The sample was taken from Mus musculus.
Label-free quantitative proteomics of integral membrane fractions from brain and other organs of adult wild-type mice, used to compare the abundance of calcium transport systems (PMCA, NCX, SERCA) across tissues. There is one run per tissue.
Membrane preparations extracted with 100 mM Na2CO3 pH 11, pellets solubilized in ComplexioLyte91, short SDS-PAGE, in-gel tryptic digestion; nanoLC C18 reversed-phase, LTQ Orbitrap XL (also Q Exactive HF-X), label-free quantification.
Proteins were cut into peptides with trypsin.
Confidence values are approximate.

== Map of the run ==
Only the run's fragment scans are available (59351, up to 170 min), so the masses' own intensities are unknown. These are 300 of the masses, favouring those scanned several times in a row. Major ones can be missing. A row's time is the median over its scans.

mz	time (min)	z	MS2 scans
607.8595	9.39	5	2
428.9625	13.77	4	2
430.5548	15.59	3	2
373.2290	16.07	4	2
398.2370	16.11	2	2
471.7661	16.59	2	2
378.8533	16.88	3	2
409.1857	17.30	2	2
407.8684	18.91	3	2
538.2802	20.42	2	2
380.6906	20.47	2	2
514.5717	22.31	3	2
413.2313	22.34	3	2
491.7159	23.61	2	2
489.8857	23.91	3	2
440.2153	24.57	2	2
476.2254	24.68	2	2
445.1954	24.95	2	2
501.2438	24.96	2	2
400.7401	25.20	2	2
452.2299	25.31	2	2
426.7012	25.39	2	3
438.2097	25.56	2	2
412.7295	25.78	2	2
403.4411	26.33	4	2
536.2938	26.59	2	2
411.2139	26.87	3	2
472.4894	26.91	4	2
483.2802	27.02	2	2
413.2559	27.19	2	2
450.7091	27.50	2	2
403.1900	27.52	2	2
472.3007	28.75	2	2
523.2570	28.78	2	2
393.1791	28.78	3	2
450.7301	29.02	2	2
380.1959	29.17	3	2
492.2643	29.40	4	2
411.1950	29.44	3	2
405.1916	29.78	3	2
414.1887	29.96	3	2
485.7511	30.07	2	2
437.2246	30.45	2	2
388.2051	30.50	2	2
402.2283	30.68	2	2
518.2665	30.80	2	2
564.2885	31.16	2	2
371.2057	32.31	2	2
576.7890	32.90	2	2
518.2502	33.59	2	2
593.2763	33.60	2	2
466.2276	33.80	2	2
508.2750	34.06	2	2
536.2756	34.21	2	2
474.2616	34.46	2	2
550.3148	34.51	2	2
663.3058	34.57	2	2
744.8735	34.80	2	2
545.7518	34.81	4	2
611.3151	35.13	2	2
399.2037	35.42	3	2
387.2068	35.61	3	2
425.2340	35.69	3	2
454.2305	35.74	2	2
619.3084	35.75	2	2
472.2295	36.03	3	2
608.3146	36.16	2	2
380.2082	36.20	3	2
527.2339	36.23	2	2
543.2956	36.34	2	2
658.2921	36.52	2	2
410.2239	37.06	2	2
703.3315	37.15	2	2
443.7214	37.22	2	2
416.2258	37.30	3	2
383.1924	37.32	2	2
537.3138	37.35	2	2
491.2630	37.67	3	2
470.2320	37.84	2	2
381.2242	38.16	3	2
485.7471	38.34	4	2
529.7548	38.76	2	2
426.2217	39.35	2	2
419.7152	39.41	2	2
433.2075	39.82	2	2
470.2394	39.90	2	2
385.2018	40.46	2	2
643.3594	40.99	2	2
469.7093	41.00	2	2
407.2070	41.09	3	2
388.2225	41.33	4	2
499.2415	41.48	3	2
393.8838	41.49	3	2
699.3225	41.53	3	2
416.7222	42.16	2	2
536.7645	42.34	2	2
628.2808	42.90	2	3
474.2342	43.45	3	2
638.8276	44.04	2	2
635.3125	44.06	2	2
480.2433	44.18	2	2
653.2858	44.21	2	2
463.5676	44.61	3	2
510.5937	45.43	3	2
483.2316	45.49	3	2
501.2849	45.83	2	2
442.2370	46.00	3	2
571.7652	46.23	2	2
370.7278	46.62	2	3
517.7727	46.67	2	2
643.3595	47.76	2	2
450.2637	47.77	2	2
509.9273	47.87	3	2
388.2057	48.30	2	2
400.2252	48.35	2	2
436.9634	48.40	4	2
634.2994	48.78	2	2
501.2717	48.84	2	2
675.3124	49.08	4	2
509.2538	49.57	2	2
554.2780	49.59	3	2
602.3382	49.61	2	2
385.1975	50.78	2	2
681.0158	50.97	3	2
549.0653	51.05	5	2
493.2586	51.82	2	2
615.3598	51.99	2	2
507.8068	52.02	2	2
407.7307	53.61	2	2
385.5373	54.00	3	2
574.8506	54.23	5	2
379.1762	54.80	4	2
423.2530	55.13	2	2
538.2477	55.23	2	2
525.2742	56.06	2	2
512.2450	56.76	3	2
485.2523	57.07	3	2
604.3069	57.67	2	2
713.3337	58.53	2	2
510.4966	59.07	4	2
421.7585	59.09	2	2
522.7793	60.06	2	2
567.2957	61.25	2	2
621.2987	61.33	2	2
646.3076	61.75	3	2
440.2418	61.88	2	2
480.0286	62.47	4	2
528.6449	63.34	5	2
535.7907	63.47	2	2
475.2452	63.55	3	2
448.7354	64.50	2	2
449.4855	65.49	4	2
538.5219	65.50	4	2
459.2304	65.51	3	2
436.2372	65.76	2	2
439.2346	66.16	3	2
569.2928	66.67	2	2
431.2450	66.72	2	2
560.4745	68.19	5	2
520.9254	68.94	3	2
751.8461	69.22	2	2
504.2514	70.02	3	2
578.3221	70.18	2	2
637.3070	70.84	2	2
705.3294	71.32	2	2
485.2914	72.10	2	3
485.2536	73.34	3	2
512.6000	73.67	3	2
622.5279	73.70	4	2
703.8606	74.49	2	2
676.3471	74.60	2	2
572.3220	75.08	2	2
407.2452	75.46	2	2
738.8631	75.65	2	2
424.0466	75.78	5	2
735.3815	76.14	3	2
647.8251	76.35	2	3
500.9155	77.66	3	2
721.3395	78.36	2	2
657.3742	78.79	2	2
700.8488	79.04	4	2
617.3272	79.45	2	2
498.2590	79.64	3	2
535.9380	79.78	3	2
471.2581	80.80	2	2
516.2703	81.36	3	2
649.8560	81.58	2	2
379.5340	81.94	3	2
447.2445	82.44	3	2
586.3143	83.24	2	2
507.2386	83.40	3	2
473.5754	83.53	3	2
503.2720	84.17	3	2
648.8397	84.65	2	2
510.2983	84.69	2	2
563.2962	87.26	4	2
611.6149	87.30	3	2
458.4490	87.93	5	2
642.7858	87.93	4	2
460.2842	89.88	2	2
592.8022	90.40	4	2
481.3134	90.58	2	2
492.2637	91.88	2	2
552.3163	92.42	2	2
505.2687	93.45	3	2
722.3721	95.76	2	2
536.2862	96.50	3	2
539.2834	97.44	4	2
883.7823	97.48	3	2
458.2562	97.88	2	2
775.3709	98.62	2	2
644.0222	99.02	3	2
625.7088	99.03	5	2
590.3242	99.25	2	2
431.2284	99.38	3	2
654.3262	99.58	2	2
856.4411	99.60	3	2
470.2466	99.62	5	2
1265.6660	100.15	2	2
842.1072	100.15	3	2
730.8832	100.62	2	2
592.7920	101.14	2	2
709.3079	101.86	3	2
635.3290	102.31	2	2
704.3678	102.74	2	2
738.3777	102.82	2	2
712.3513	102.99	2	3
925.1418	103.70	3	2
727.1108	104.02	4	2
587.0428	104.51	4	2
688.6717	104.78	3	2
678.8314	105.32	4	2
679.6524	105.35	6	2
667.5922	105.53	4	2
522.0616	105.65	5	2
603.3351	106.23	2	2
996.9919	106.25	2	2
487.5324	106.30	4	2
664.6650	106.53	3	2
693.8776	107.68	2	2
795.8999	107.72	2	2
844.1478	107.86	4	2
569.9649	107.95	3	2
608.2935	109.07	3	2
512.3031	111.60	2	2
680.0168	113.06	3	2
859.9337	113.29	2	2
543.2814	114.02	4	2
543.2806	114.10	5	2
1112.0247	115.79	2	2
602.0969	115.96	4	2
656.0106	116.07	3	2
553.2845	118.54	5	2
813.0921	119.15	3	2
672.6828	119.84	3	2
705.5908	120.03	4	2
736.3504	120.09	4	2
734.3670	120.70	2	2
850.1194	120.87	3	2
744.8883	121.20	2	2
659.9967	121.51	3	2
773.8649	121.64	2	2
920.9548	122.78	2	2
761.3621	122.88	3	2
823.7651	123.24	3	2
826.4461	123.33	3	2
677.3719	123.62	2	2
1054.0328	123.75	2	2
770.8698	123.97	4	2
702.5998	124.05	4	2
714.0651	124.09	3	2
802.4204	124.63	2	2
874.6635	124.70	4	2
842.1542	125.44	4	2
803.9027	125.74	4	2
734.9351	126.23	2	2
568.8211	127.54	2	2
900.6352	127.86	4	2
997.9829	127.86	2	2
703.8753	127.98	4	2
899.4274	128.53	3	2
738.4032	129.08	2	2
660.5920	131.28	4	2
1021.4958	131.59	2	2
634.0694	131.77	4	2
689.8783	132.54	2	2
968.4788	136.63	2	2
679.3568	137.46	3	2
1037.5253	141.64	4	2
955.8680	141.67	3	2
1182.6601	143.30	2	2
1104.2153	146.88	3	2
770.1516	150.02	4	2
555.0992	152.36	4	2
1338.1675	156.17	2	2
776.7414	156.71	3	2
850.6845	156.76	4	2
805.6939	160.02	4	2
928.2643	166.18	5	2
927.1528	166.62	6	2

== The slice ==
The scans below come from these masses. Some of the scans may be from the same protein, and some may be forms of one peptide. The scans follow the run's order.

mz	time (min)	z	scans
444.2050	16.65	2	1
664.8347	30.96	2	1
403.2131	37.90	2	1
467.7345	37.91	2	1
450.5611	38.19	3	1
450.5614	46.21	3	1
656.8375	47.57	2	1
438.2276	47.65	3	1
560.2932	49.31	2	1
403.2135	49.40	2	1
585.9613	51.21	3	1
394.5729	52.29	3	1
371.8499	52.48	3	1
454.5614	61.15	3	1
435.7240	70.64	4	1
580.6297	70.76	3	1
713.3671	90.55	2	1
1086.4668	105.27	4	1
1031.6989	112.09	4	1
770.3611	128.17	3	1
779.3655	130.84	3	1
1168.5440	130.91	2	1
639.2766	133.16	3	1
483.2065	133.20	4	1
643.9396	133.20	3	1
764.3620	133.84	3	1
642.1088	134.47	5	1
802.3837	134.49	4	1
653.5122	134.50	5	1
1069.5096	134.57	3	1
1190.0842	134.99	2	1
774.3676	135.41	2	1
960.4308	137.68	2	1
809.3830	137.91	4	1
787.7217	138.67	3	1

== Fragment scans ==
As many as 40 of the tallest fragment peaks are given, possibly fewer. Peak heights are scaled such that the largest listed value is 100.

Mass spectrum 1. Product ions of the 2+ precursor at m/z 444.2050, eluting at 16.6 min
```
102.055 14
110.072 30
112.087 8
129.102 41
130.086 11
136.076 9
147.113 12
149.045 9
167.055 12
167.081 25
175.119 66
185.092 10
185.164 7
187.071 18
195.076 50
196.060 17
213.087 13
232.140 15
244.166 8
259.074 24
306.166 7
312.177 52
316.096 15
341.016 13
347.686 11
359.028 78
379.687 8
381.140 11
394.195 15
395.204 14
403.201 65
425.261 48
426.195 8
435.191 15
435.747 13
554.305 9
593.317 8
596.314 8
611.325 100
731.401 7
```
Fragment ions:
175.119	y1 +R
312.177	y2 +H
425.261	y3 +I
554.305	y4 +E
611.325	y5 +G
306.166	y5^2
379.687	y6^2 +M[+15.9949]
593.317	y5-H2O
347.686	y6-CH4SO^2
213.087	b2-CH4SO
259.074	b2-H2O
316.096	b3-H2O
102.055	a1
187.071	int(GE)
110.072	immonium H
112.087	immonium R-NH3
Sequence: EM[+15.9949]GEIHR, 0.99
Source protein: Epithelial cell adhesion molecule (Epcam, Q99JW5)

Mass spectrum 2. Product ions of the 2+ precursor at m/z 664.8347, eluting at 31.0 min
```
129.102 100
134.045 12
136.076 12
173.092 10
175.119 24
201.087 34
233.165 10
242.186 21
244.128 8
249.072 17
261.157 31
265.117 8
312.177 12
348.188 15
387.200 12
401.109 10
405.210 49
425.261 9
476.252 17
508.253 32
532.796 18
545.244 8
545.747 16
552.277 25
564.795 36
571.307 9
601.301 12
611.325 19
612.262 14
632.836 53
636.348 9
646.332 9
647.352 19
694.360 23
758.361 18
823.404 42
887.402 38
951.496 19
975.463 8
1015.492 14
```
Against scan 1, the neutral mass is about 441.26 Da heavier. Recurring here: that scan's y1, y2, y3 and y5.
Fragment ions:
175.119	y1 +R
312.177	y2 +H
425.261	y3 +I
611.325	y5 +GE
758.361	y6 +M[+15.9949]
887.402	y7 +E
1015.492	y8 +K
508.253	y8^2
564.795	y9^2 +I
201.087	b2 +AE
571.307	b5 +IKE
694.360	y6-CH4SO
823.404	y7-CH4SO
951.496	y8-CH4SO
476.252	y8-CH4SO^2
532.796	y9-CH4SO^2
173.092	a2
632.836	prec-CH4SO^2
Sequence: AEIKEM[+15.9949]GEIHR, 0.99
Source protein: Epithelial cell adhesion molecule (Epcam, Q99JW5)

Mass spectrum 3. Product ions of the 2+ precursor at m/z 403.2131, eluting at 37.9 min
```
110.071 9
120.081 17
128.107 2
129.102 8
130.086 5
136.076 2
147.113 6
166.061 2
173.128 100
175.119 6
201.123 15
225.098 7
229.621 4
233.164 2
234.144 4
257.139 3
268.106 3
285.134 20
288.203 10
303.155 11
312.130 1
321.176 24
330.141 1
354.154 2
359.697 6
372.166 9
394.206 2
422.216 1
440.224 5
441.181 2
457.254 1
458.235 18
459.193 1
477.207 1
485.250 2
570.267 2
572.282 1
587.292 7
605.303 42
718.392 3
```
Fragment ions:
147.113	y1 +K
234.144	y2 +S
321.176	y3 +S
458.235	y4 +H
229.621	y4^2
605.303	y5 +F
303.155	y5^2
718.392	y6 +L
359.697	y6^2
201.123	b2 +SL
485.250	b4 +FH
572.282	b5 +S
129.102	y1-H2O
130.086	y1-NH3
440.224	y4-H2O
587.292	y5-H2O
173.128	a2
457.254	a4
394.206	prec-H2O^2
225.098	int(HS)
257.139	int(FH-CO)
285.134	int(FH)
312.130	int(HSS)
354.154	int(FHS-H2O)
372.166	int(FHS)
110.071	immonium H
120.081	immonium F
Sequence: SLFHSSK, 0.99
Source protein: Epithelial cell adhesion molecule (Epcam, Q99JW5)

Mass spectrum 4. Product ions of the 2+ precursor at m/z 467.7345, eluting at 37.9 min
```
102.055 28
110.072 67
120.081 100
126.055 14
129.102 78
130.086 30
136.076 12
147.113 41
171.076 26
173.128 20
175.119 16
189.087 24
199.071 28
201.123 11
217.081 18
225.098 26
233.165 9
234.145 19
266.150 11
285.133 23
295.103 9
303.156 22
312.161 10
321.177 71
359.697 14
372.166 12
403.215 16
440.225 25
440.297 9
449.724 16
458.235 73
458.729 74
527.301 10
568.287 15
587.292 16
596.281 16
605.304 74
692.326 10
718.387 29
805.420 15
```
Compared with scan 3, the neutral mass is about 129.04 Da heavier. Shared peaks include scan 3's y1, y2, y3, y4, y5, y5^2, y6 and y6^2.
Fragment ions:
147.113	y1 +K
234.145	y2 +S
321.177	y3 +S
458.235	y4 +H
605.304	y5 +F
303.156	y5^2
718.387	y6 +L
359.697	y6^2
805.420	y7 +S
403.215	y7^2
217.081	b2 +ES
129.102	y1-H2O
130.086	y1-NH3
440.225	y4-H2O
587.292	y5-H2O
199.071	b2-H2O
596.281	b5-H2O
102.055	a1
189.087	a2
458.729	prec-H2O^2
173.128	int(SL-CO)
201.123	int(SL)
225.098	int(HS)
285.133	int(FH)
372.166	int(FHS)
110.072	immonium H
120.081	immonium F
Sequence: ESLFHSSK, 0.99
Source protein: Epithelial cell adhesion molecule (Epcam, Q99JW5)

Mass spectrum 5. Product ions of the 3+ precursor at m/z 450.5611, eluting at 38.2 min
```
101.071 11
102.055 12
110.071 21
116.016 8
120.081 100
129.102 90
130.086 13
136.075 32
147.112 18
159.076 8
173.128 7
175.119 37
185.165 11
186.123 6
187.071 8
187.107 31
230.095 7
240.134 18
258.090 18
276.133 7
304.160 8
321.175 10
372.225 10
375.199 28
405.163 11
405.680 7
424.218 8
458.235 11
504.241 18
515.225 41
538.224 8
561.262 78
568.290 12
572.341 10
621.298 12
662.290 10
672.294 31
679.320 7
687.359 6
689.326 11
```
Fragment ions:
147.112	y1 +K
321.175	y3 +SS
621.298	y5 +FH[+15.9949]
504.241	y9^2
568.290	y10^2 +K
129.102	y1-H2O
130.086	y1-NH3
187.107	a2
102.055	immonium E
110.071	immonium H
120.081	immonium F
Sequence: DVKGESLFH[+15.9949]SSK, 0.25
Source protein: Epithelial cell adhesion molecule (Epcam, Q99JW5), if the peptide is right

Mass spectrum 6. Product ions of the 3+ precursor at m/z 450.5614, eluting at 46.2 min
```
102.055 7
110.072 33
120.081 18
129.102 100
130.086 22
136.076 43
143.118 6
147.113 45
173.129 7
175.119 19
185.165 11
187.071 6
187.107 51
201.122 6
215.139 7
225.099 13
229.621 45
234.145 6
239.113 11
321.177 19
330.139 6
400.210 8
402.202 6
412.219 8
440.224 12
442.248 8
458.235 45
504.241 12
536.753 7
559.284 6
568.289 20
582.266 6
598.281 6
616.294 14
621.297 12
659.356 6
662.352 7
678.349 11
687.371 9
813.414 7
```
Fragment ions: no ion series assigned
Sequence: no confident match

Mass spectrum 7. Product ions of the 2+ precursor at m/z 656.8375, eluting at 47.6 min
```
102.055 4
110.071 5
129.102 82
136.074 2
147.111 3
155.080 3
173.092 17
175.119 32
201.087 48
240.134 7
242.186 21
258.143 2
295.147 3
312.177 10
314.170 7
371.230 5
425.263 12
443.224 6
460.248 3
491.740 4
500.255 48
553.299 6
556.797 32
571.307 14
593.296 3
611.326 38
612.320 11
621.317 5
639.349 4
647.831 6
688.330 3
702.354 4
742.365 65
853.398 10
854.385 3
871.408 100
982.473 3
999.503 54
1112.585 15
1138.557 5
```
Relative to scan 2, the neutral mass is about 15.99 Da lighter. The peaks in common include scan 2's b2, b5, y1, y2, y3 and y5. Shifted by that mass, divided by the ion's charge: scan 2's y6 to 742.365, y7 to 871.408, y8 to 999.503, y8^2 to 500.255, y9^2 to 556.797.
Fragment ions:
175.119	y1 +R
312.177	y2 +H
425.263	y3 +I
611.326	y5 +GE
742.365	y6 +M
871.408	y7 +E
999.503	y8 +K
500.255	y8^2
1112.585	y9 +I
556.797	y9^2
621.317	y10^2 +E
201.087	b2 +AE
314.170	b3 +I
571.307	b5 +KE
702.354	b6 +M
1138.557	b10
295.147	y2-NH3
853.398	y7-H2O
854.385	y7-NH3
982.473	y8-NH3
491.740	y8-NH3^2
553.299	b5-H2O
173.092	a2
647.831	prec-H2O^2
240.134	int(KE-H2O)
242.186	int(IK)
258.143	int(KE)
371.230	int(EIK)
102.055	immonium E
110.071	immonium H
Sequence: AEIKEMGEIHR, 0.99
Source protein: Epithelial cell adhesion molecule (Epcam, Q99JW5)

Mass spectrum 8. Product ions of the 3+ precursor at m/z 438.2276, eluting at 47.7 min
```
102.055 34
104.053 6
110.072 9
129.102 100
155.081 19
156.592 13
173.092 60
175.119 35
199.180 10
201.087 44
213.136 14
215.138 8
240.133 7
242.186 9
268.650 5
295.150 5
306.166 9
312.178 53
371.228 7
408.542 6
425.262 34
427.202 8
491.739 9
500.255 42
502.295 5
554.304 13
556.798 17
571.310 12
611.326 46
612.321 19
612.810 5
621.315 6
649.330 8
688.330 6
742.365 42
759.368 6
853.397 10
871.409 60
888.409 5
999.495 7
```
The same neutral mass as scan 7, in a different charge state and at about the same time. The peaks in common include that scan's y3, y5, y6, y7, y8, y8^2, y9^2 and y10^2.
Fragment ions:
175.119	y1 +R
312.178	y2 +H
156.592	y2^2
425.262	y3 +I
213.136	y3^2
554.304	y4 +E
611.326	y5 +G
306.166	y5^2
742.365	y6 +M
871.409	y7 +E
999.495	y8 +K
500.255	y8^2
556.798	y9^2 +I
621.315	y10^2 +E
201.087	b2 +AE
571.310	b5 +IKE
759.368	b7 +MG
888.409	b8 +E
295.150	y2-NH3
268.650	y4-H2O^2
853.397	y7-H2O
427.202	y7-H2O^2
491.739	y8-NH3^2
612.810	y10-NH3^2
173.092	a2
242.186	int(IK)
371.228	int(EIK)
102.055	immonium E
104.053	immonium M
110.072	immonium H
Sequence: AEIKEMGEIHR, 0.99
Source protein: Epithelial cell adhesion molecule (Epcam, Q99JW5)

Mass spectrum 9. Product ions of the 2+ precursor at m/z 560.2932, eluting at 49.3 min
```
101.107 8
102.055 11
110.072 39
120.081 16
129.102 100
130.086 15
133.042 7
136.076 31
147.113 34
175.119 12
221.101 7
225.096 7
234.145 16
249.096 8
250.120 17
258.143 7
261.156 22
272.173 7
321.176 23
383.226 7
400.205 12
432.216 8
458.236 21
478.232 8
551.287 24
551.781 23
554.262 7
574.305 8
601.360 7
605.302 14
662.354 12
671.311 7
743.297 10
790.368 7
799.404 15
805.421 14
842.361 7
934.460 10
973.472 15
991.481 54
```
Relative to scan 4, this peptide measures about 185.12 Da heavier. Recurring here: scan 4's y1, y2, y3, y4, y5 and y7.
Fragment ions:
147.113	y1 +K
234.145	y2 +S
321.176	y3 +S
458.236	y4 +H
605.302	y5 +F
805.421	y7 +SL
934.460	y8 +E
991.481	y9 +G
258.143	b5^2
662.354	b6 +F
799.404	b7 +H
400.205	b7^2
973.472	b9 +SS
129.102	y1-H2O
130.086	y1-NH3
478.232	b9-H2O^2
101.107	a1
551.287	prec-H2O^2
551.781	prec-NH3^2
225.096	int(HS)
102.055	immonium E
110.072	immonium H
120.081	immonium F
Sequence: KGESLFHSSK, 0.99
Source protein: Epithelial cell adhesion molecule (Epcam, Q99JW5)

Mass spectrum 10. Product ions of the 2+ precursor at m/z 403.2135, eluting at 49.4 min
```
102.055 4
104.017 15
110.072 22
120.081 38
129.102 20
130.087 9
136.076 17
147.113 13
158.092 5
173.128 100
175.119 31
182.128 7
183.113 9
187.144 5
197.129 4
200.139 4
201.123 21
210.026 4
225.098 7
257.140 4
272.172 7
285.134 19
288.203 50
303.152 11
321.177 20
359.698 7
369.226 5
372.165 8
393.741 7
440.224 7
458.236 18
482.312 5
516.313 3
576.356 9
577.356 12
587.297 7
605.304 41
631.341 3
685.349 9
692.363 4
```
Same precursor as scan 3, but 12 min later. Recurring here: that scan's b2, y1, y3, y4, y5, y5^2 and y6^2.
Fragment ions:
147.113	y1 +K
321.177	y3 +SS
458.236	y4 +H
605.304	y5 +F
303.152	y5^2
359.698	y6^2 +L
201.123	b2 +SL
129.102	y1-H2O
130.087	y1-NH3
440.224	y4-H2O
587.297	y5-H2O
183.113	b2-H2O
173.128	a2
225.098	int(HS)
257.140	int(FH-CO)
285.134	int(FH)
372.165	int(FHS)
110.072	immonium H
120.081	immonium F
Sequence: SLFHSSK, 0.99
Source protein: Epithelial cell adhesion molecule (Epcam, Q99JW5)

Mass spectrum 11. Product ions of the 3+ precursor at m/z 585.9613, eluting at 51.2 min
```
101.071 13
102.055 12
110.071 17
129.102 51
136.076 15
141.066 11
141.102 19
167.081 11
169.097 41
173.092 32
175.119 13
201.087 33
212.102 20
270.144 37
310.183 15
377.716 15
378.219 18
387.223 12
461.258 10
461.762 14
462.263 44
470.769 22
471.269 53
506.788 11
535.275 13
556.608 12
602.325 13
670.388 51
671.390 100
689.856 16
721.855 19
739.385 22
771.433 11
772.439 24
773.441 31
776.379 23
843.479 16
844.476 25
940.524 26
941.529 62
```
Compared with scan 2, the neutral mass is about 427.21 Da heavier. Shared peaks include scan 2's b2. Moved by the same mass, divided by the ion's charge: scan 2's y1 to 602.325 (y5 here), y2 to 739.385 (y6 here), y8^2 to 721.855 (y12^2 here).
Fragment ions:
602.325	y5
739.385	y6 +H
721.855	y12^2
201.087	b2 +AE
689.856	y12-CH4SO^2
173.092	a2
102.055	immonium E
110.071	immonium H
Sequence: AEIKEM[+15.9949]GEIHRELNA, 0.90
Source protein: Epithelial cell adhesion molecule (Epcam, Q99JW5)

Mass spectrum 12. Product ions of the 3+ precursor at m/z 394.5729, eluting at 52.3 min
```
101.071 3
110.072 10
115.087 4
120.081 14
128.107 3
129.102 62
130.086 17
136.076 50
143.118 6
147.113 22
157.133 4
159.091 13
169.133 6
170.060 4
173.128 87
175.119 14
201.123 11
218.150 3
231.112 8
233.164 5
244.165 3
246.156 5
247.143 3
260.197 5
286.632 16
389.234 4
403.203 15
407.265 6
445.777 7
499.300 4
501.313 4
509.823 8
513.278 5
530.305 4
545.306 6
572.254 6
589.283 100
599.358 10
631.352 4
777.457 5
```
Fragment ions:
147.113	y1 +K
260.197	y2 +I
407.265	y3 +F
777.457	y6 +NQK
389.234	y6^2
445.777	y7^2 +L
509.823	y8^2 +K
129.102	y1-H2O
130.086	y1-NH3
501.313	y8-NH3^2
101.071	immonium Q
120.081	immonium F
136.076	immonium Y
Sequence: YKLNQKFIK, 0.99
Source protein: Epithelial cell adhesion molecule (Epcam, Q99JW5)

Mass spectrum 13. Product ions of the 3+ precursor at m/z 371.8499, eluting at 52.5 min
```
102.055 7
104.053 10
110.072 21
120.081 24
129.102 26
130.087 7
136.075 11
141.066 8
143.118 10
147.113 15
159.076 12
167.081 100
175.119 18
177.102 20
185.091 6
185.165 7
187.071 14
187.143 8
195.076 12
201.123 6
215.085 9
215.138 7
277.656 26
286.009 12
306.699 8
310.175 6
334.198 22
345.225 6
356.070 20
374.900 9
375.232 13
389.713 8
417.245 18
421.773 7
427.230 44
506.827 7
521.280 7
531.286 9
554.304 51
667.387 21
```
Fragment ions:
417.245	y3 +REL
554.304	y4 +H
277.656	y4^2
667.387	y5 +I
334.198	y5^2
427.230	y7^2 +GE
389.713	y6-H2O^2
102.055	a1
104.053	immonium M
110.072	immonium H
Sequence: EMGEIHREL, 0.99
Source protein: Epithelial cell adhesion molecule (Epcam, Q99JW5)

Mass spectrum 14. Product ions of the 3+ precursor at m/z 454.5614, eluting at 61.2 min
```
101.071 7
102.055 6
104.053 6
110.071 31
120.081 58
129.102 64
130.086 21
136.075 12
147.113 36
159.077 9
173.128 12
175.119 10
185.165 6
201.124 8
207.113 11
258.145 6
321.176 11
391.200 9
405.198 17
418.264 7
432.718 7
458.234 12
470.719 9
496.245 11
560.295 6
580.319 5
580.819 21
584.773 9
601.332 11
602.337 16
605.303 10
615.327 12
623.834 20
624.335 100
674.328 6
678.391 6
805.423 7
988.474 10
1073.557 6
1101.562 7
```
Against scan 9, the neutral mass is about 242.09 Da heavier. Shared peaks include that scan's y1, y3, y4, y5 and y7.
Fragment ions:
147.113	y1 +K
321.176	y3 +SS
458.234	y4 +H
605.303	y5 +F
805.423	y7 +SL
496.245	y9^2 +GE
560.295	y10^2 +K
129.102	y1-H2O
130.086	y1-NH3
1101.562	y10-H2O
102.055	immonium E
110.071	immonium H
120.081	immonium F
Sequence: [+27.9949]-DVKGESLFHSSK, 0.80; else DVK[+27.9949]GESLFHSSK, 0.05
The fragments leave the site open.
Source protein: Epithelial cell adhesion molecule (Epcam, Q99JW5)

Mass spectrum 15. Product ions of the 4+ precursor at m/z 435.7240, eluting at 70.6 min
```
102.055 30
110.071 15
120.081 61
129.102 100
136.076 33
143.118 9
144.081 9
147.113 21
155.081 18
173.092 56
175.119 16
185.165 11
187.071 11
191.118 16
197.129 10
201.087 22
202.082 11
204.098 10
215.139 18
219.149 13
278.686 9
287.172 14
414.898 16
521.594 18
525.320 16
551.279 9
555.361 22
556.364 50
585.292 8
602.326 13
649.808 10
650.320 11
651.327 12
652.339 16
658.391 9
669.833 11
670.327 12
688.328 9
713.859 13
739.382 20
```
Against scan 11, this peptide measures about 16.00 Da lighter. Recurring here: that scan's b2, y5 and y6. Shifted by that mass, divided by the ion's charge: scan 11's y12^2 to 713.859.
Fragment ions:
204.098	y2 +NA
602.326	y5 +REL
739.382	y6 +H
585.292	y10^2
649.808	y11^2 +E
713.859	y12^2 +K
201.087	b2 +AE
187.071	y2-NH3
173.092	a2
102.055	immonium E
110.071	immonium H
Sequence: AEIKEMGEIHRELNA, 0.99
Source protein: Epithelial cell adhesion molecule (Epcam, Q99JW5)

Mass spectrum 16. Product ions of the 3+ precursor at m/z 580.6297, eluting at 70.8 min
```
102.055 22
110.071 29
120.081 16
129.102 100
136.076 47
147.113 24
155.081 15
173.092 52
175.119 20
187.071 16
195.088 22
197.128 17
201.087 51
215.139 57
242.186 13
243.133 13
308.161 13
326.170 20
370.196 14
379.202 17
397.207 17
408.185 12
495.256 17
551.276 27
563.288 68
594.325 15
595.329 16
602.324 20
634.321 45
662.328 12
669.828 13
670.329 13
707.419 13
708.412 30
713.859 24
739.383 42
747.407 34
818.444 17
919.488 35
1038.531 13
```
Same neutral mass as scan 15, in a different charge state and at about the same time. Recurring here: that scan's b2, y5, y6 and y12^2.
Fragment ions:
602.324	y5
739.383	y6 +H
370.196	y6^2
1038.531	y9 +GEI
713.859	y12^2 +KEM
201.087	b2 +AE
187.071	y2-NH3
173.092	a2
102.055	immonium E
110.071	immonium H
Sequence: AEIKEMGEIHRELNA, 0.90
Source protein: Epithelial cell adhesion molecule (Epcam, Q99JW5)
Looks chimeric with: EITALAPSTMK/2 at m/z 581.31, with y1 147.113, b2 243.133, y3 379.202, y5 563.288, y6 634.321, y7 747.407, y8 818.444, y9 919.488

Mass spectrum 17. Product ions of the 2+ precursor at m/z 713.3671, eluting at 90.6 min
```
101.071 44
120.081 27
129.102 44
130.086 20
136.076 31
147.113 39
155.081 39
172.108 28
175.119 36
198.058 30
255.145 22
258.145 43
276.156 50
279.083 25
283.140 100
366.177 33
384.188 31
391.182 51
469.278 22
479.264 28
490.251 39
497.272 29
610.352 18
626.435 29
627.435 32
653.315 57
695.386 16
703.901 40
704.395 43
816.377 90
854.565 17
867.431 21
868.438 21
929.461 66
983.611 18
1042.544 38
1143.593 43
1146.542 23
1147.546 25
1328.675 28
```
Fragment ions:
147.113	y1 +K
276.156	y2 +E
391.182	y3 +D
490.251	y4 +V
653.315	y5 +Y
816.377	y6 +Y
929.461	y7 +I
1042.544	y8 +L
1143.593	y9 +T
1328.675	y11 +GQ
155.081	b2 +PG
283.140	b3 +Q
384.188	b4 +T
497.272	b5 +L
610.352	b6 +I
129.102	y1-H2O
130.086	y1-NH3
258.145	y2-H2O
366.177	b4-H2O
479.264	b5-H2O
255.145	a3
469.278	a5
101.071	immonium Q
136.076	immonium Y
Sequence: PGQTLIYYVDEK, 0.99
Source protein: Epithelial cell adhesion molecule (Epcam, Q99JW5)

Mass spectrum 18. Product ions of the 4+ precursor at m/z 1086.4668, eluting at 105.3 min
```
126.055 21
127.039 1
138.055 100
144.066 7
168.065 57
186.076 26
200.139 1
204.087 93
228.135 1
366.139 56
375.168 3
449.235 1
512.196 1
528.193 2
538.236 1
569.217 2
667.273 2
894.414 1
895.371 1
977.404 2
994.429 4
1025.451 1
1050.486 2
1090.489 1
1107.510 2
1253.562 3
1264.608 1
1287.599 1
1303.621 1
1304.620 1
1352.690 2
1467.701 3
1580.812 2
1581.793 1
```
Fragment ions: no ion series assigned
Sequence: unknown

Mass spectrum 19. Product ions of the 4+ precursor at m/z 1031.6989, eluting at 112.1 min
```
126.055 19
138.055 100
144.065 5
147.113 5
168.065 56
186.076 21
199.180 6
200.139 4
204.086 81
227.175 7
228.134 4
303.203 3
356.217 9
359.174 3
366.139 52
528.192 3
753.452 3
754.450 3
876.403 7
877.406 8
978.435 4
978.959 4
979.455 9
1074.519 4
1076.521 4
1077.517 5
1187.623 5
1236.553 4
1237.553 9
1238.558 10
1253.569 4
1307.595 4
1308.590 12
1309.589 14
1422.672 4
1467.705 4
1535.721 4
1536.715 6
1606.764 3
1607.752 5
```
Fragment ions: no ion series assigned
Sequence: not identified

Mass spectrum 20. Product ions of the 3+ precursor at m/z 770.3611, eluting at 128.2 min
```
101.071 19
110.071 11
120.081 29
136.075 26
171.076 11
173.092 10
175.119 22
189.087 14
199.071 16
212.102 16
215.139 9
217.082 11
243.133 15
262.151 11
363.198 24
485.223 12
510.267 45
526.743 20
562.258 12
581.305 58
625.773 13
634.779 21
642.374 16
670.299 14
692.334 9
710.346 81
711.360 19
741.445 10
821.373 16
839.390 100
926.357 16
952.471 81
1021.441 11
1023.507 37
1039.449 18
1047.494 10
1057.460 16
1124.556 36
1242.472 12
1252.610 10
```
Fragment ions:
175.119	y1 +R
262.151	y2 +S
363.198	y3 +T
510.267	y4 +F
581.305	y5 +A
710.346	y6 +E
839.390	y7 +Q[+0.9840]
952.471	y8 +L
1023.507	y9 +A
1124.556	y10 +T
1252.610	y11 +Q
217.082	b2 +ES
1057.460	b9
692.334	y6-H2O
821.373	y7-H2O
199.071	b2-H2O
926.357	b8-H2O
1039.449	b9-H2O
634.779	b11-H2O^2
670.299	b12-H2O^2
189.087	a2
173.092	int(TA)
215.139	int(LQ[+0.9840]-CO)
243.133	int(LQ[+0.9840])
101.071	immonium Q
110.071	immonium H
120.081	immonium F
136.075	immonium Y
Sequence: ESPYDHQSLQTALQ[+0.9840]EAFTSR, 0.99
Source protein: Epithelial cell adhesion molecule (Epcam, Q99JW5)

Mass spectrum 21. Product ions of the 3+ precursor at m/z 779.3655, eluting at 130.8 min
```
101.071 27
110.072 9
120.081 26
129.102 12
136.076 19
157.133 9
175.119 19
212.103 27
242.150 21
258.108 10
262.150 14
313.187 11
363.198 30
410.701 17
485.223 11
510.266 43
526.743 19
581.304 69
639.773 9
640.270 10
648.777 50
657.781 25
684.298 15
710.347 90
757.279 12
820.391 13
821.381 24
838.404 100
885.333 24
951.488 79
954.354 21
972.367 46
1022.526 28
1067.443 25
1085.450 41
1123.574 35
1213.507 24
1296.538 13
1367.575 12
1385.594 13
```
Compared with scan 20, the neutral mass is about 27.01 Da heavier. The peaks in common include that scan's y1, y2, y3, y4, y5 and y6.
Fragment ions:
175.119	y1 +R
262.150	y2 +S
363.198	y3 +T
510.266	y4 +F
581.304	y5 +A
710.347	y6 +E
838.404	y7 +Q
951.488	y8 +L
1022.526	y9 +A
1123.574	y10 +T
757.279	b6
885.333	b7 +Q
972.367	b8 +S
1085.450	b9 +L
1213.507	b10 +Q
657.781	b11^2 +T
1385.594	b12 +A
820.391	y7-H2O
821.381	y7-NH3
410.701	y7-H2O^2
954.354	b8-H2O
1067.443	b9-H2O
1296.538	b11-H2O
648.777	b11-H2O^2
1367.575	b12-H2O
684.298	b12-H2O^2
242.150	int(LQ)
258.108	int(QE)
313.187	int(ALQ)
101.071	immonium Q
110.072	immonium H
120.081	immonium F
136.076	immonium Y
Sequence: ES[+27.9949]PYDHQSLQTALQEAFTSR, 0.70
Source protein: Epithelial cell adhesion molecule (Epcam, Q99JW5), if the peptide is right

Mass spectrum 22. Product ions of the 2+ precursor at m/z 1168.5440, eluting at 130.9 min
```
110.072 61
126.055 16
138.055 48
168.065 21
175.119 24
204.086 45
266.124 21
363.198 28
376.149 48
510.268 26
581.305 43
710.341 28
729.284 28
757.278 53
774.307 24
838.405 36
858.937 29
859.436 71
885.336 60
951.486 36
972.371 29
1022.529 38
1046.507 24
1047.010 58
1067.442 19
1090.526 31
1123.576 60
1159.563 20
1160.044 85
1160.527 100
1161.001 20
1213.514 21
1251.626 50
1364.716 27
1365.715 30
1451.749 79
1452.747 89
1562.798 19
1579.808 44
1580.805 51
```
Against scan 20, the neutral mass is about 27.01 Da heavier. The peaks in common include scan 20's y1, y3, y4, y5 and y6.
Fragment ions:
175.119	y1 +R
363.198	y3 +TS
510.268	y4 +F
581.305	y5 +A
710.341	y6 +E
838.405	y7 +Q
951.486	y8 +L
1022.529	y9 +A
1123.576	y10 +T
1251.626	y11 +Q
1364.716	y12 +L
1451.749	y13 +S
1579.808	y14 +Q
858.937	y15^2 +H
1046.507	y18^2 +PYD
757.278	b6
885.336	b7 +Q
972.371	b8 +S
1213.514	b10 +LQ
1067.442	b9-H2O
729.284	a6
266.124	int(HQ)
376.149	int(S[+27.9949]PY)
110.072	immonium H
1047.010	y18^2 isotope
1365.715	y12 isotope
1452.747	y13 isotope
1580.805	y14 isotope
Sequence: ES[+27.9949]PYDHQSLQTALQEAFTSR, 0.55; else [+27.9949]-ESPYDHQSLQTALQEAFTSR, 0.30
The fragments leave the site open.
Source protein: Epithelial cell adhesion molecule (Epcam, Q99JW5)

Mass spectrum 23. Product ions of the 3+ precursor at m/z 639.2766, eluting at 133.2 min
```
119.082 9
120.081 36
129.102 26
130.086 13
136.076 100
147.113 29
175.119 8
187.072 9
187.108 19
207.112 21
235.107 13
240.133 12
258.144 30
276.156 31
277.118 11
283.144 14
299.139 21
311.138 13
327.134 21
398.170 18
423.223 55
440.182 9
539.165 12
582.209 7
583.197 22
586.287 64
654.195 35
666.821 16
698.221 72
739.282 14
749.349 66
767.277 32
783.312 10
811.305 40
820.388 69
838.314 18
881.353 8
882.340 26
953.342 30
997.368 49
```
Fragment ions:
147.113	y1 +K
276.156	y2 +E
423.223	y3 +F
586.287	y4 +Y
749.349	y5 +Y
820.388	y6 +A
583.197	b5
698.221	b6 +D
811.305	b7 +I
882.340	b8 +A
997.368	b9 +D
129.102	y1-H2O
130.086	y1-NH3
258.144	y2-H2O
783.312	a7
187.072	int(AD)
207.112	int(AY-CO)
235.107	int(AY)
277.118	int(FE)
283.144	int(YF-CO)
299.139	int(YY-CO)
311.138	int(YF)
327.134	int(YY)
398.170	int(AYY)
440.182	int(YFE)
120.081	immonium F
136.076	immonium Y
Sequence: TQDDVDIADVAYYFEK + an aluminium ion in place of three protons (+23.958 Da) (site open), 0.90
Source protein: Epithelial cell adhesion molecule (Epcam, Q99JW5)

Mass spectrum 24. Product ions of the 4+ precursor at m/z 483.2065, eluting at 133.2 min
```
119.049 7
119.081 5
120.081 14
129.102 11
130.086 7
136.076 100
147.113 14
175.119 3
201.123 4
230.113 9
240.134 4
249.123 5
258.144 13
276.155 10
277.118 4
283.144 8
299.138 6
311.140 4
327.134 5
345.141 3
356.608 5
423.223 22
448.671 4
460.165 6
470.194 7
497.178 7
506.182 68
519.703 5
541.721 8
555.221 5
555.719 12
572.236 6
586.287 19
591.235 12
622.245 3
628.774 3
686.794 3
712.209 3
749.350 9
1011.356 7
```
Relative to scan 23, this peptide measures about 13.99 Da heavier. Recurring here: scan 23's y1, y2, y3, y4 and y5. Moved by the same mass: scan 23's b6 to 712.209, b9 to 1011.356.
Fragment ions:
147.113	y1 +K
276.155	y2 +E
423.223	y3 +F
586.287	y4 +Y
749.350	y5 +Y
230.113	b2 +TQ
345.141	b3 +D
460.165	b4 +D
712.209	b6 +VD[+37.9469]
1011.356	b9 +IAD
129.102	y1-H2O
130.086	y1-NH3
258.144	y2-H2O
327.134	b3-H2O
249.123	int(FE-CO)
277.118	int(FE)
283.144	int(YF-CO)
311.140	int(YF)
120.081	immonium F
136.076	immonium Y
Sequence: TQDDVDIADVAYYFEK, carrying a calcium ion in place of two protons (+37.947 Da) at an undetermined site, 0.90
Source protein: Epithelial cell adhesion molecule (Epcam, Q99JW5)

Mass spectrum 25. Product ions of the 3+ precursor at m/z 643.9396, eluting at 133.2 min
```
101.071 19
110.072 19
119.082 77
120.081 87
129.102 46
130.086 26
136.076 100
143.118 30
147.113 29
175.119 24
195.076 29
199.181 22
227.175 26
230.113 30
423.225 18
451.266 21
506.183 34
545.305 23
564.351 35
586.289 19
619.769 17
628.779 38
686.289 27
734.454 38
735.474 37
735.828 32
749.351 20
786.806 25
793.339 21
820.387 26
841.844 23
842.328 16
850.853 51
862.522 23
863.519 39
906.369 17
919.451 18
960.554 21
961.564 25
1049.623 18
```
The same neutral mass as scan 24, in a different charge state and at about the same time. A modification may sit on another residue here, which would move the fragments between the two sites. The peaks in common include that scan's b2, y1, y3, y4 and y5.
Fragment ions:
147.113	y1 +K
423.225	y3 +FE
586.289	y4 +Y
749.351	y5 +Y
820.387	y6 +A
919.451	y7 +V
628.779	y10^2 +IAD[+37.9469]
686.289	y11^2 +D
735.828	y12^2 +V
793.339	y13^2 +D
850.853	y14^2 +D
230.113	b2 +TQ
129.102	y1-H2O
130.086	y1-NH3
619.769	y10-H2O^2
841.844	y14-H2O^2
906.369	y15-NH3^2
101.071	immonium Q
120.081	immonium F
136.076	immonium Y
Sequence: TQDDVDIADVAYYFEK with a calcium ion in place of two protons (+37.947 Da) (unlocalised), 0.90
Source protein: Epithelial cell adhesion molecule (Epcam, Q99JW5)

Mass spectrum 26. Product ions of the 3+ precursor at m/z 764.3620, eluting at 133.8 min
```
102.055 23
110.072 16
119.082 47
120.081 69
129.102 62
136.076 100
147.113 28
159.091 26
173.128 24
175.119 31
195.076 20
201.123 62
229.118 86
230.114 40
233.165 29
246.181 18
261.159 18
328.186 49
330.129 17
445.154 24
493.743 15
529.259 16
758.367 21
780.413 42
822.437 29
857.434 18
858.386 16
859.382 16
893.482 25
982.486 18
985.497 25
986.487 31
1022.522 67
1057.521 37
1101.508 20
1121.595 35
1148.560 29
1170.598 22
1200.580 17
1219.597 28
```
Fragment ions:
147.113	y1 +K
246.181	y2 +V
822.437	y6
985.497	y7 +Y
1148.560	y8 +Y
1219.597	y9 +A
230.114	b2 +TQ
858.386	b8
129.102	y1-H2O
328.186	int(VDI)
330.129	int(DDV)
445.154	int(DDVD)
529.259	int(EK[+57.0215]DV)
102.055	immonium E
120.081	immonium F
136.076	immonium Y
859.382	b8 isotope
Sequence: TQDDVDIADVAYYFEK[+57.0215]DVK, 0.35
Source protein: Epithelial cell adhesion molecule (Epcam, Q99JW5), if the peptide is right

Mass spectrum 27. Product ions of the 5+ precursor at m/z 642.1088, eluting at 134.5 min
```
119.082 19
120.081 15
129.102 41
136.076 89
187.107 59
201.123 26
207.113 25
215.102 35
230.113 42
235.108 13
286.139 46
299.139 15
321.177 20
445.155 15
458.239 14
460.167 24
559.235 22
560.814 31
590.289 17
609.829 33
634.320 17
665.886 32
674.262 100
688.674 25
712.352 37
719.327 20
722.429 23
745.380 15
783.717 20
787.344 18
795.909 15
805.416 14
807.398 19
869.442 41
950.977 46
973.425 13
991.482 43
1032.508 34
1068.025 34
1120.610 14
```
Compared with scan 9, this peptide measures about 2086.94 Da heavier. Recurring here: that scan's y3, y4, y7 and y9.
Fragment ions:
321.177	y3 +SSK
458.239	y4 +H
805.416	y7 +SLF
991.482	y9 +GE
609.829	y11^2 +VK
795.909	y14^2 +EKD
869.442	y15^2 +F
950.977	y16^2 +Y
634.320	y16^3
1032.508	y17^2 +Y
688.674	y17^3
1068.025	y18^2 +A
712.352	y18^3
745.380	y19^3 +V
783.717	y20^3 +D
807.398	y21^3 +A
230.113	b2 +TQ
460.167	b4 +DD
559.235	b5 +V
674.262	b6 +D
787.344	b7 +I
129.102	y1-H2O
187.107	int(DV-CO)
201.123	int(SL)
207.113	int(AY-CO)
215.102	int(DV)
235.108	int(AY)
286.139	int(ADV)
445.155	int(DDVD)
120.081	immonium F
136.076	immonium Y
Sequence: TQDDVDIADVAYYFEKDVKGESLFHSSK, 0.99
Source protein: Epithelial cell adhesion molecule (Epcam, Q99JW5)

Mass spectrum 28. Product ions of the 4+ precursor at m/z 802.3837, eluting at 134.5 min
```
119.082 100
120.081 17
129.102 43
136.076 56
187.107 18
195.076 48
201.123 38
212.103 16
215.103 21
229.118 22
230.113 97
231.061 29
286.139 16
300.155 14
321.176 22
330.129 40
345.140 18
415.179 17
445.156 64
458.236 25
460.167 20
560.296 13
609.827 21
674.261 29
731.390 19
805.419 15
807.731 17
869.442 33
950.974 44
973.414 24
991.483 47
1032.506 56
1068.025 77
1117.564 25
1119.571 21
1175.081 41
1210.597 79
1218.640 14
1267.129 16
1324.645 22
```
Same neutral mass as scan 27, in a different charge state and at about the same time. Recurring here: that scan's y4, y7, y9, y11^2, y15^2, y16^2, y17^2 and y18^2.
Fragment ions:
321.176	y3 +SSK
458.236	y4 +H
805.419	y7 +SLF
991.483	y9 +GE
1119.571	y10 +K
560.296	y10^2
1218.640	y11 +V
609.827	y11^2
731.390	y13^2 +KD
869.442	y15^2 +FE
950.974	y16^2 +Y
1032.506	y17^2 +Y
1068.025	y18^2 +A
1117.564	y19^2 +V
1175.081	y20^2 +D
1210.597	y21^2 +A
1267.129	y22^2 +I
1324.645	y23^2 +D
230.113	b2 +TQ
345.140	b3 +D
460.167	b4 +D
674.261	b6 +VD
973.414	b9 +IAD
129.102	y1-H2O
212.103	b2-H2O
187.107	int(DV-CO)
201.123	int(SL)
215.103	int(DV)
229.118	int(DI)
231.061	int(DD)
286.139	int(ADV)
300.155	int(DIA)
330.129	int(DDV)
415.179	int(DIAD)
445.156	int(DDVD)
120.081	immonium F
136.076	immonium Y
Sequence: TQDDVDIADVAYYFEKDVKGESLFHSSK, 0.99
Source protein: Epithelial cell adhesion molecule (Epcam, Q99JW5)

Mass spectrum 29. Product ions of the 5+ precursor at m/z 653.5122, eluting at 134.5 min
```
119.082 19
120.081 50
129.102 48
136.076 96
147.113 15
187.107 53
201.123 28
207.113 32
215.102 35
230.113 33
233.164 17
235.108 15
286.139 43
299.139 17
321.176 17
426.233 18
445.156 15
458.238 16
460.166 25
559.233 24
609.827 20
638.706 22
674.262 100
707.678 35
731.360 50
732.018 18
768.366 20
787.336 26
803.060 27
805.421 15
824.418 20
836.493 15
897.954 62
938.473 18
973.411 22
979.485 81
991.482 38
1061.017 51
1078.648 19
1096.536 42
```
Against scan 27, the neutral mass is about 57.02 Da heavier. Recurring here: that scan's b4, b5, b6, y3, y4, y7, y9 and y11^2. Moved by the same mass, divided by the ion's charge: that scan's y14^2 to 824.418, y15^2 to 897.954, y16^2 to 979.485, y17^2 to 1061.017, y17^3 to 707.678.
Fragment ions:
147.113	y1 +K
321.176	y3 +SS
458.238	y4 +H
805.421	y7 +SLF
991.482	y9 +GE
609.827	y11^2 +VK
824.418	y14^2 +EK[+57.0215]D
897.954	y15^2 +F
979.485	y16^2 +Y
1061.017	y17^2 +Y
707.678	y17^3
1096.536	y18^2 +A
731.360	y18^3
230.113	b2 +TQ
460.166	b4 +DD
559.233	b5 +V
674.262	b6 +D
973.411	b9 +IAD
129.102	y1-H2O
187.107	int(DV-CO)
201.123	int(SL)
207.113	int(AY-CO)
215.102	int(DV)
235.108	int(AY)
286.139	int(ADV)
445.156	int(DDVD)
120.081	immonium F
136.076	immonium Y
Sequence: TQDDVDIADVAYYFEK[+57.0215]DVKGESLFHSSK, 0.55; else TQDDVDIADVAYYFEKDVK[+57.0215]GESLFHSSK, 0.10; else TQDDVDIADVAYYFEKD[+57.0215]VKGESLFHSSK, 0.05
The fragments leave the site open.
Source protein: Epithelial cell adhesion molecule (Epcam, Q99JW5), if the peptide is right

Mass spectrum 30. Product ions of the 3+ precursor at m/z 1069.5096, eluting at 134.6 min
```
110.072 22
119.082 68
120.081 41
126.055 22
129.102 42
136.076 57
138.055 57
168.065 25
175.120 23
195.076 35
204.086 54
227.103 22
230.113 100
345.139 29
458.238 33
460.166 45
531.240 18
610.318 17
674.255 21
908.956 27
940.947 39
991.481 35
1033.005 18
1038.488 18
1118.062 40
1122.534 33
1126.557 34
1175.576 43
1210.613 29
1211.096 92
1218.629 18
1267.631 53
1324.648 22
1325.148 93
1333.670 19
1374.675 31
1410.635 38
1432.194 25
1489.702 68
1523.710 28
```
The same neutral mass as scan 27, in a different charge state and at about the same time. Shared peaks include that scan's b2, b4, b6, y4 and y9.
Fragment ions:
458.238	y4
991.481	y9
1218.629	y11 +VK
1333.670	y12 +D
1324.648	y23^2
230.113	b2 +TQ
345.139	b3 +D
460.166	b4 +D
674.255	b6 +VD
129.102	y1-H2O
110.072	immonium H
120.081	immonium F
136.076	immonium Y
Sequence: TQDDVDIADVAYYFEKDVKGESLFHSSK, 0.90
Source protein: Epithelial cell adhesion molecule (Epcam, Q99JW5)

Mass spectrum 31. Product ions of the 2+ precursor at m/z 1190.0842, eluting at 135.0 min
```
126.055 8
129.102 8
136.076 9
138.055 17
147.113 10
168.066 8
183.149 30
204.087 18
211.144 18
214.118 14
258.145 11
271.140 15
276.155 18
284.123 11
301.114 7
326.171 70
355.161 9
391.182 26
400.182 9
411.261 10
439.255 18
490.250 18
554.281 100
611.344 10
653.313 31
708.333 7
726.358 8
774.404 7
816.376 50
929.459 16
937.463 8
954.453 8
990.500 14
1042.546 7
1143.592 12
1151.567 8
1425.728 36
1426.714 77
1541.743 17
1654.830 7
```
Against scan 17, the neutral mass is about 953.43 Da heavier. Shared peaks include that scan's y2, y3, y4, y5, y6, y7, y8 and y9.
Fragment ions:
147.113	y1 +K
276.155	y2 +E
391.182	y3 +D
490.250	y4 +V
653.313	y5 +Y
816.376	y6 +Y
929.459	y7 +I
1042.546	y8 +L
1143.592	y9 +T
1426.714	y12 +PGQ[+0.9840]
1541.743	y13 +D
1654.830	y14 +L
990.500	y17^2 +PLD
214.118	b2 +VN
271.140	b3 +G
400.182	b4 +E
129.102	y1-H2O
258.145	y2-H2O
183.149	int(PL-CO)
211.144	int(PL)
284.123	int(GEP)
301.114	int(NGE)
326.171	int(PLD)
439.255	int(PLDL)
554.281	int(PLDLD)
611.344	int(PGQ[+0.9840]TLI)
136.076	immonium Y
Sequence: VNGEPLDLDPGQ[+0.9840]TLIYYVDEK, 0.85
Source protein: Epithelial cell adhesion molecule (Epcam, Q99JW5)

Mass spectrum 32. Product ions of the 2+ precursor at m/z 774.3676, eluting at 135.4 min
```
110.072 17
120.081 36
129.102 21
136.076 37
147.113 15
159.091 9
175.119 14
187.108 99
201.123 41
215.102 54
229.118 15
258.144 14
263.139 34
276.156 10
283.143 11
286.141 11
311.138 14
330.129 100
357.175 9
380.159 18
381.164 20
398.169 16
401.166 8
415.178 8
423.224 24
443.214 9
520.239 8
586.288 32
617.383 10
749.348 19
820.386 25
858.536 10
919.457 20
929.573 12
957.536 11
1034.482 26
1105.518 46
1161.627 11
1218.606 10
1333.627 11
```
Against scan 23, the neutral mass is about 368.09 Da lighter. The peaks in common include scan 23's y1, y2, y3, y4, y5 and y6. Shifted by that mass: that scan's b5 to 215.102 (b2 here), b6 to 330.129 (b3 here), b7 to 443.214 (b4 here).
Fragment ions:
147.113	y1 +K
276.156	y2 +E
423.224	y3 +F
586.288	y4 +Y
749.348	y5 +Y
820.386	y6 +A
919.457	y7 +V
1034.482	y8 +D
1105.518	y9 +A
1218.606	y10 +I
1333.627	y11 +D
215.102	b2 +DV
330.129	b3 +D
443.214	b4 +I
129.102	y1-H2O
258.144	y2-H2O
187.108	a2
201.123	int(DI-CO)
229.118	int(DI)
283.143	int(YF-CO)
286.141	int(ADV)
311.138	int(YF)
357.175	int(ADVA)
398.169	int(AYY)
120.081	immonium F
136.076	immonium Y
Sequence: DVDIADVAYYFEK, 0.99
Source protein: Epithelial cell adhesion molecule (Epcam, Q99JW5)

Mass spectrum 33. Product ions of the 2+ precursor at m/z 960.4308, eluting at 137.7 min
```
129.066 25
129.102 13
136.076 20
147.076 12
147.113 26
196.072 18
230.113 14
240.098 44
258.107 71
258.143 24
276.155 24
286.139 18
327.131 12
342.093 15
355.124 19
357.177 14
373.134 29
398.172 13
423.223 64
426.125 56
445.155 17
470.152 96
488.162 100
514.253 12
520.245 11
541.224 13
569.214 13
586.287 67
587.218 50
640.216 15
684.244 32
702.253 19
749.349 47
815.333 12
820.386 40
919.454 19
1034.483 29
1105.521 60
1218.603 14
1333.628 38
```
Relative to scan 23, the neutral mass is about 4.04 Da heavier. The peaks in common include scan 23's y1, y2, y3, y4, y5 and y6. Moved by the same mass: that scan's b6 to 702.253, b7 to 815.333.
Fragment ions:
147.113	y1 +K
276.155	y2 +E
423.223	y3 +F
586.287	y4 +Y
749.349	y5 +Y
820.386	y6 +A
919.454	y7 +V
1034.483	y8 +D
1105.521	y9 +A
1218.603	y10 +I
1333.628	y11 +D
258.107	b2 +[+27.9949]-TQ
373.134	b3 +D
488.162	b4 +D
702.253	b6 +VD
815.333	b7 +I
129.102	y1-H2O
258.143	y2-H2O
240.098	b2-H2O
355.124	b3-H2O
470.152	b4-H2O
569.214	b5-H2O
684.244	b6-H2O
230.113	a2
286.139	int(ADV)
327.131	int(YY)
357.177	int(ADVA)
398.172	int(AYY)
445.155	int(DDVD)
136.076	immonium Y
Sequence: [+27.9949]-TQDDVDIADVAYYFEK, 0.65; else T[+27.9949]QDDVDIADVAYYFEK, 0.20
The fragments leave the site open.
Source protein: Epithelial cell adhesion molecule (Epcam, Q99JW5)

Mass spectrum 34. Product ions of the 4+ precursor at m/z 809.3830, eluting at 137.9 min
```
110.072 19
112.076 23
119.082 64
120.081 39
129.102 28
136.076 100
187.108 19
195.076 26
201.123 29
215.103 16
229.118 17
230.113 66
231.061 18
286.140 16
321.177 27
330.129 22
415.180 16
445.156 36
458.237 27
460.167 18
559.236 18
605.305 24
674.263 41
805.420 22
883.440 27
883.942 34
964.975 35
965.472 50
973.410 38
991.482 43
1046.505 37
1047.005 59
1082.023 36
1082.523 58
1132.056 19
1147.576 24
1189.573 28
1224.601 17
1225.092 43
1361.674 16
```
Compared with scan 27, this peptide measures about 28.00 Da heavier. Recurring here: scan 27's b2, b4, b5, b6, y3, y4, y7 and y9. Moved by the same mass, divided by the ion's charge: scan 27's y15^2 to 883.440, y16^2 to 964.975, y17^2 to 1046.505, y18^2 to 1082.023.
Fragment ions:
321.177	y3 +SSK
458.237	y4 +H
605.305	y5 +F
805.420	y7 +SL
991.482	y9 +GE
1147.576	y10 +K[+27.9949]
1361.674	y12 +DV
883.440	y15^2 +FEK
964.975	y16^2 +Y
1046.505	y17^2 +Y
1082.023	y18^2 +A
1224.601	y21^2 +ADV
230.113	b2 +TQ
460.167	b4 +DD
559.236	b5 +V
674.263	b6 +D
973.410	b9 +IAD
129.102	y1-H2O
187.108	int(DV-CO)
201.123	int(SL)
215.103	int(DV)
229.118	int(DI)
231.061	int(DD)
286.140	int(ADV)
330.129	int(DDV)
415.180	int(DIAD)
445.156	int(DDVD)
110.072	immonium H
120.081	immonium F
136.076	immonium Y
883.942	y15^2 isotope
965.472	y16^2 isotope
1047.005	y17^2 isotope
1082.523	y18^2 isotope
1225.092	y21^2 isotope
Sequence: TQDDVDIADVAYYFEKDVK[+27.9949]GESLFHSSK, 0.90
Source protein: Epithelial cell adhesion molecule (Epcam, Q99JW5)

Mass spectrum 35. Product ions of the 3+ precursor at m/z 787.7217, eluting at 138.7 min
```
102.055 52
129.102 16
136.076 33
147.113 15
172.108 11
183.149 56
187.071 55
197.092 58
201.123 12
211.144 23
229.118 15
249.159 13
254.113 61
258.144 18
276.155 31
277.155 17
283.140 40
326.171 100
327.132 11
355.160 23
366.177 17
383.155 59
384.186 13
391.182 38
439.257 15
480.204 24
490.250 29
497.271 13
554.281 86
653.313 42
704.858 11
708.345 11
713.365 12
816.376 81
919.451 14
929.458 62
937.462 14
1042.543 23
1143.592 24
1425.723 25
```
Relative to scan 31, this peptide measures about 18.01 Da lighter. The peaks in common include scan 31's y2, y3, y4, y5, y6, y7, y8 and y9.
Fragment ions:
147.113	y1 +K
276.155	y2 +E
391.182	y3 +D
490.250	y4 +V
653.313	y5 +Y
816.376	y6 +Y
929.458	y7 +I
1042.543	y8 +L
1143.592	y9 +T
1425.723	y12 +PGQ
713.365	y12^2
197.092	b2 +VN[-17.0265]
254.113	b3 +G
383.155	b4 +E
480.204	b5 +P
129.102	y1-H2O
258.144	y2-H2O
704.858	y12-NH3^2
355.160	a4
183.149	int(PL-CO)
187.071	int(GE)
201.123	int(LD-CO)
211.144	int(PL)
229.118	int(LD)
249.159	int(IY-CO)
277.155	int(IY)
283.140	int(PGQ)
326.171	int(PLD)
327.132	int(YY)
384.186	int(PGQT)
439.257	int(PLDL)
497.271	int(PGQTL)
554.281	int(PLDLD)
102.055	immonium E
136.076	immonium Y
Sequence: VN[-17.0265]GEPLDLDPGQTLIYYVDEK, 0.75
Source protein: Epithelial cell adhesion molecule (Epcam, Q99JW5), if the peptide is right

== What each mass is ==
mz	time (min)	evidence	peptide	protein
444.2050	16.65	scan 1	EM[+15.9949]GEIHR	Epcam
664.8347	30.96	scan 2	AEIKEM[+15.9949]GEIHR	Epcam
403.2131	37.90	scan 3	SLFHSSK	Epcam
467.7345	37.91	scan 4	ESLFHSSK	Epcam
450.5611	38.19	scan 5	DVKGESLFH[+15.9949]SSK (only a guess)	Epcam, if the peptide is right
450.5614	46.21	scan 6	unlabelled	-
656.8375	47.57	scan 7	AEIKEMGEIHR	Epcam
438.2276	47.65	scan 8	AEIKEMGEIHR	Epcam
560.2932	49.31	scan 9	KGESLFHSSK	Epcam
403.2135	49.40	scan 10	SLFHSSK	Epcam
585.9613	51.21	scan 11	AEIKEM[+15.9949]GEIHRELNA	Epcam
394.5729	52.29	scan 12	YKLNQKFIK	Epcam
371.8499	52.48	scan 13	EMGEIHREL	Epcam
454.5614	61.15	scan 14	[+27.9949]-DVKGESLFHSSK (site uncertain)	Epcam
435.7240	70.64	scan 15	AEIKEMGEIHRELNA	Epcam
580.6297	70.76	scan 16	AEIKEMGEIHRELNA	Epcam
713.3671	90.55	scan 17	PGQTLIYYVDEK	Epcam
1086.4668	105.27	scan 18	unlabelled	-
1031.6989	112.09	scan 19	unlabelled	-
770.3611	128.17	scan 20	ESPYDHQSLQTALQ[+0.9840]EAFTSR	Epcam
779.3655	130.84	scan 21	ES[+27.9949]PYDHQSLQTALQEAFTSR (uncertain)	Epcam, if the peptide is right
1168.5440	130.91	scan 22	ES[+27.9949]PYDHQSLQTALQEAFTSR (site uncertain)	Epcam
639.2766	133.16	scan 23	TQDDVDIADVAYYFEK and an aluminium ion in place of three protons (+23.958 Da), position not fixed by the fragments	Epcam
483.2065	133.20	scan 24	TQDDVDIADVAYYFEK with a calcium ion in place of two protons (+37.947 Da); the site is not settled	Epcam
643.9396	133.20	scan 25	TQDDVDIADVAYYFEK plus a calcium ion in place of two protons (+37.947 Da), site not determined	Epcam
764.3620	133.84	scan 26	TQDDVDIADVAYYFEK[+57.0215]DVK (only a guess)	Epcam, if the peptide is right
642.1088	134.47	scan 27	TQDDVDIADVAYYFEKDVKGESLFHSSK	Epcam
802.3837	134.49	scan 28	TQDDVDIADVAYYFEKDVKGESLFHSSK	Epcam
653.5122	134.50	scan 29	TQDDVDIADVAYYFEK[+57.0215]DVKGESLFHSSK (uncertain)	Epcam, if the peptide is right
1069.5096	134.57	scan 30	TQDDVDIADVAYYFEKDVKGESLFHSSK	Epcam
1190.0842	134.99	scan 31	VNGEPLDLDPGQ[+0.9840]TLIYYVDEK	Epcam
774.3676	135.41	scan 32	DVDIADVAYYFEK	Epcam
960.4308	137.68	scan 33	[+27.9949]-TQDDVDIADVAYYFEK (site uncertain)	Epcam
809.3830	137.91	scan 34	TQDDVDIADVAYYFEKDVK[+27.9949]GESLFHSSK	Epcam
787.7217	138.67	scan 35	VN[-17.0265]GEPLDLDPGQTLIYYVDEK (uncertain)	Epcam, if the peptide is right

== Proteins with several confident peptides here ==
- Scans 1, 2, 3, 4, 7, 8, 9, 10, 11, 12, 13, 14, 15, 16, 17, 20, 22, 23, 24, 25, 27, 28, 30, 31, 32, 33 and 34: 15 peptides of Epithelial cell adhesion molecule (Epcam, Q99JW5). These scans cover residues 154-182, 203-230, 236-256 and 301-315 of its 315 residues. Scans 5, 21, 26, 29 and 35 may belong here too.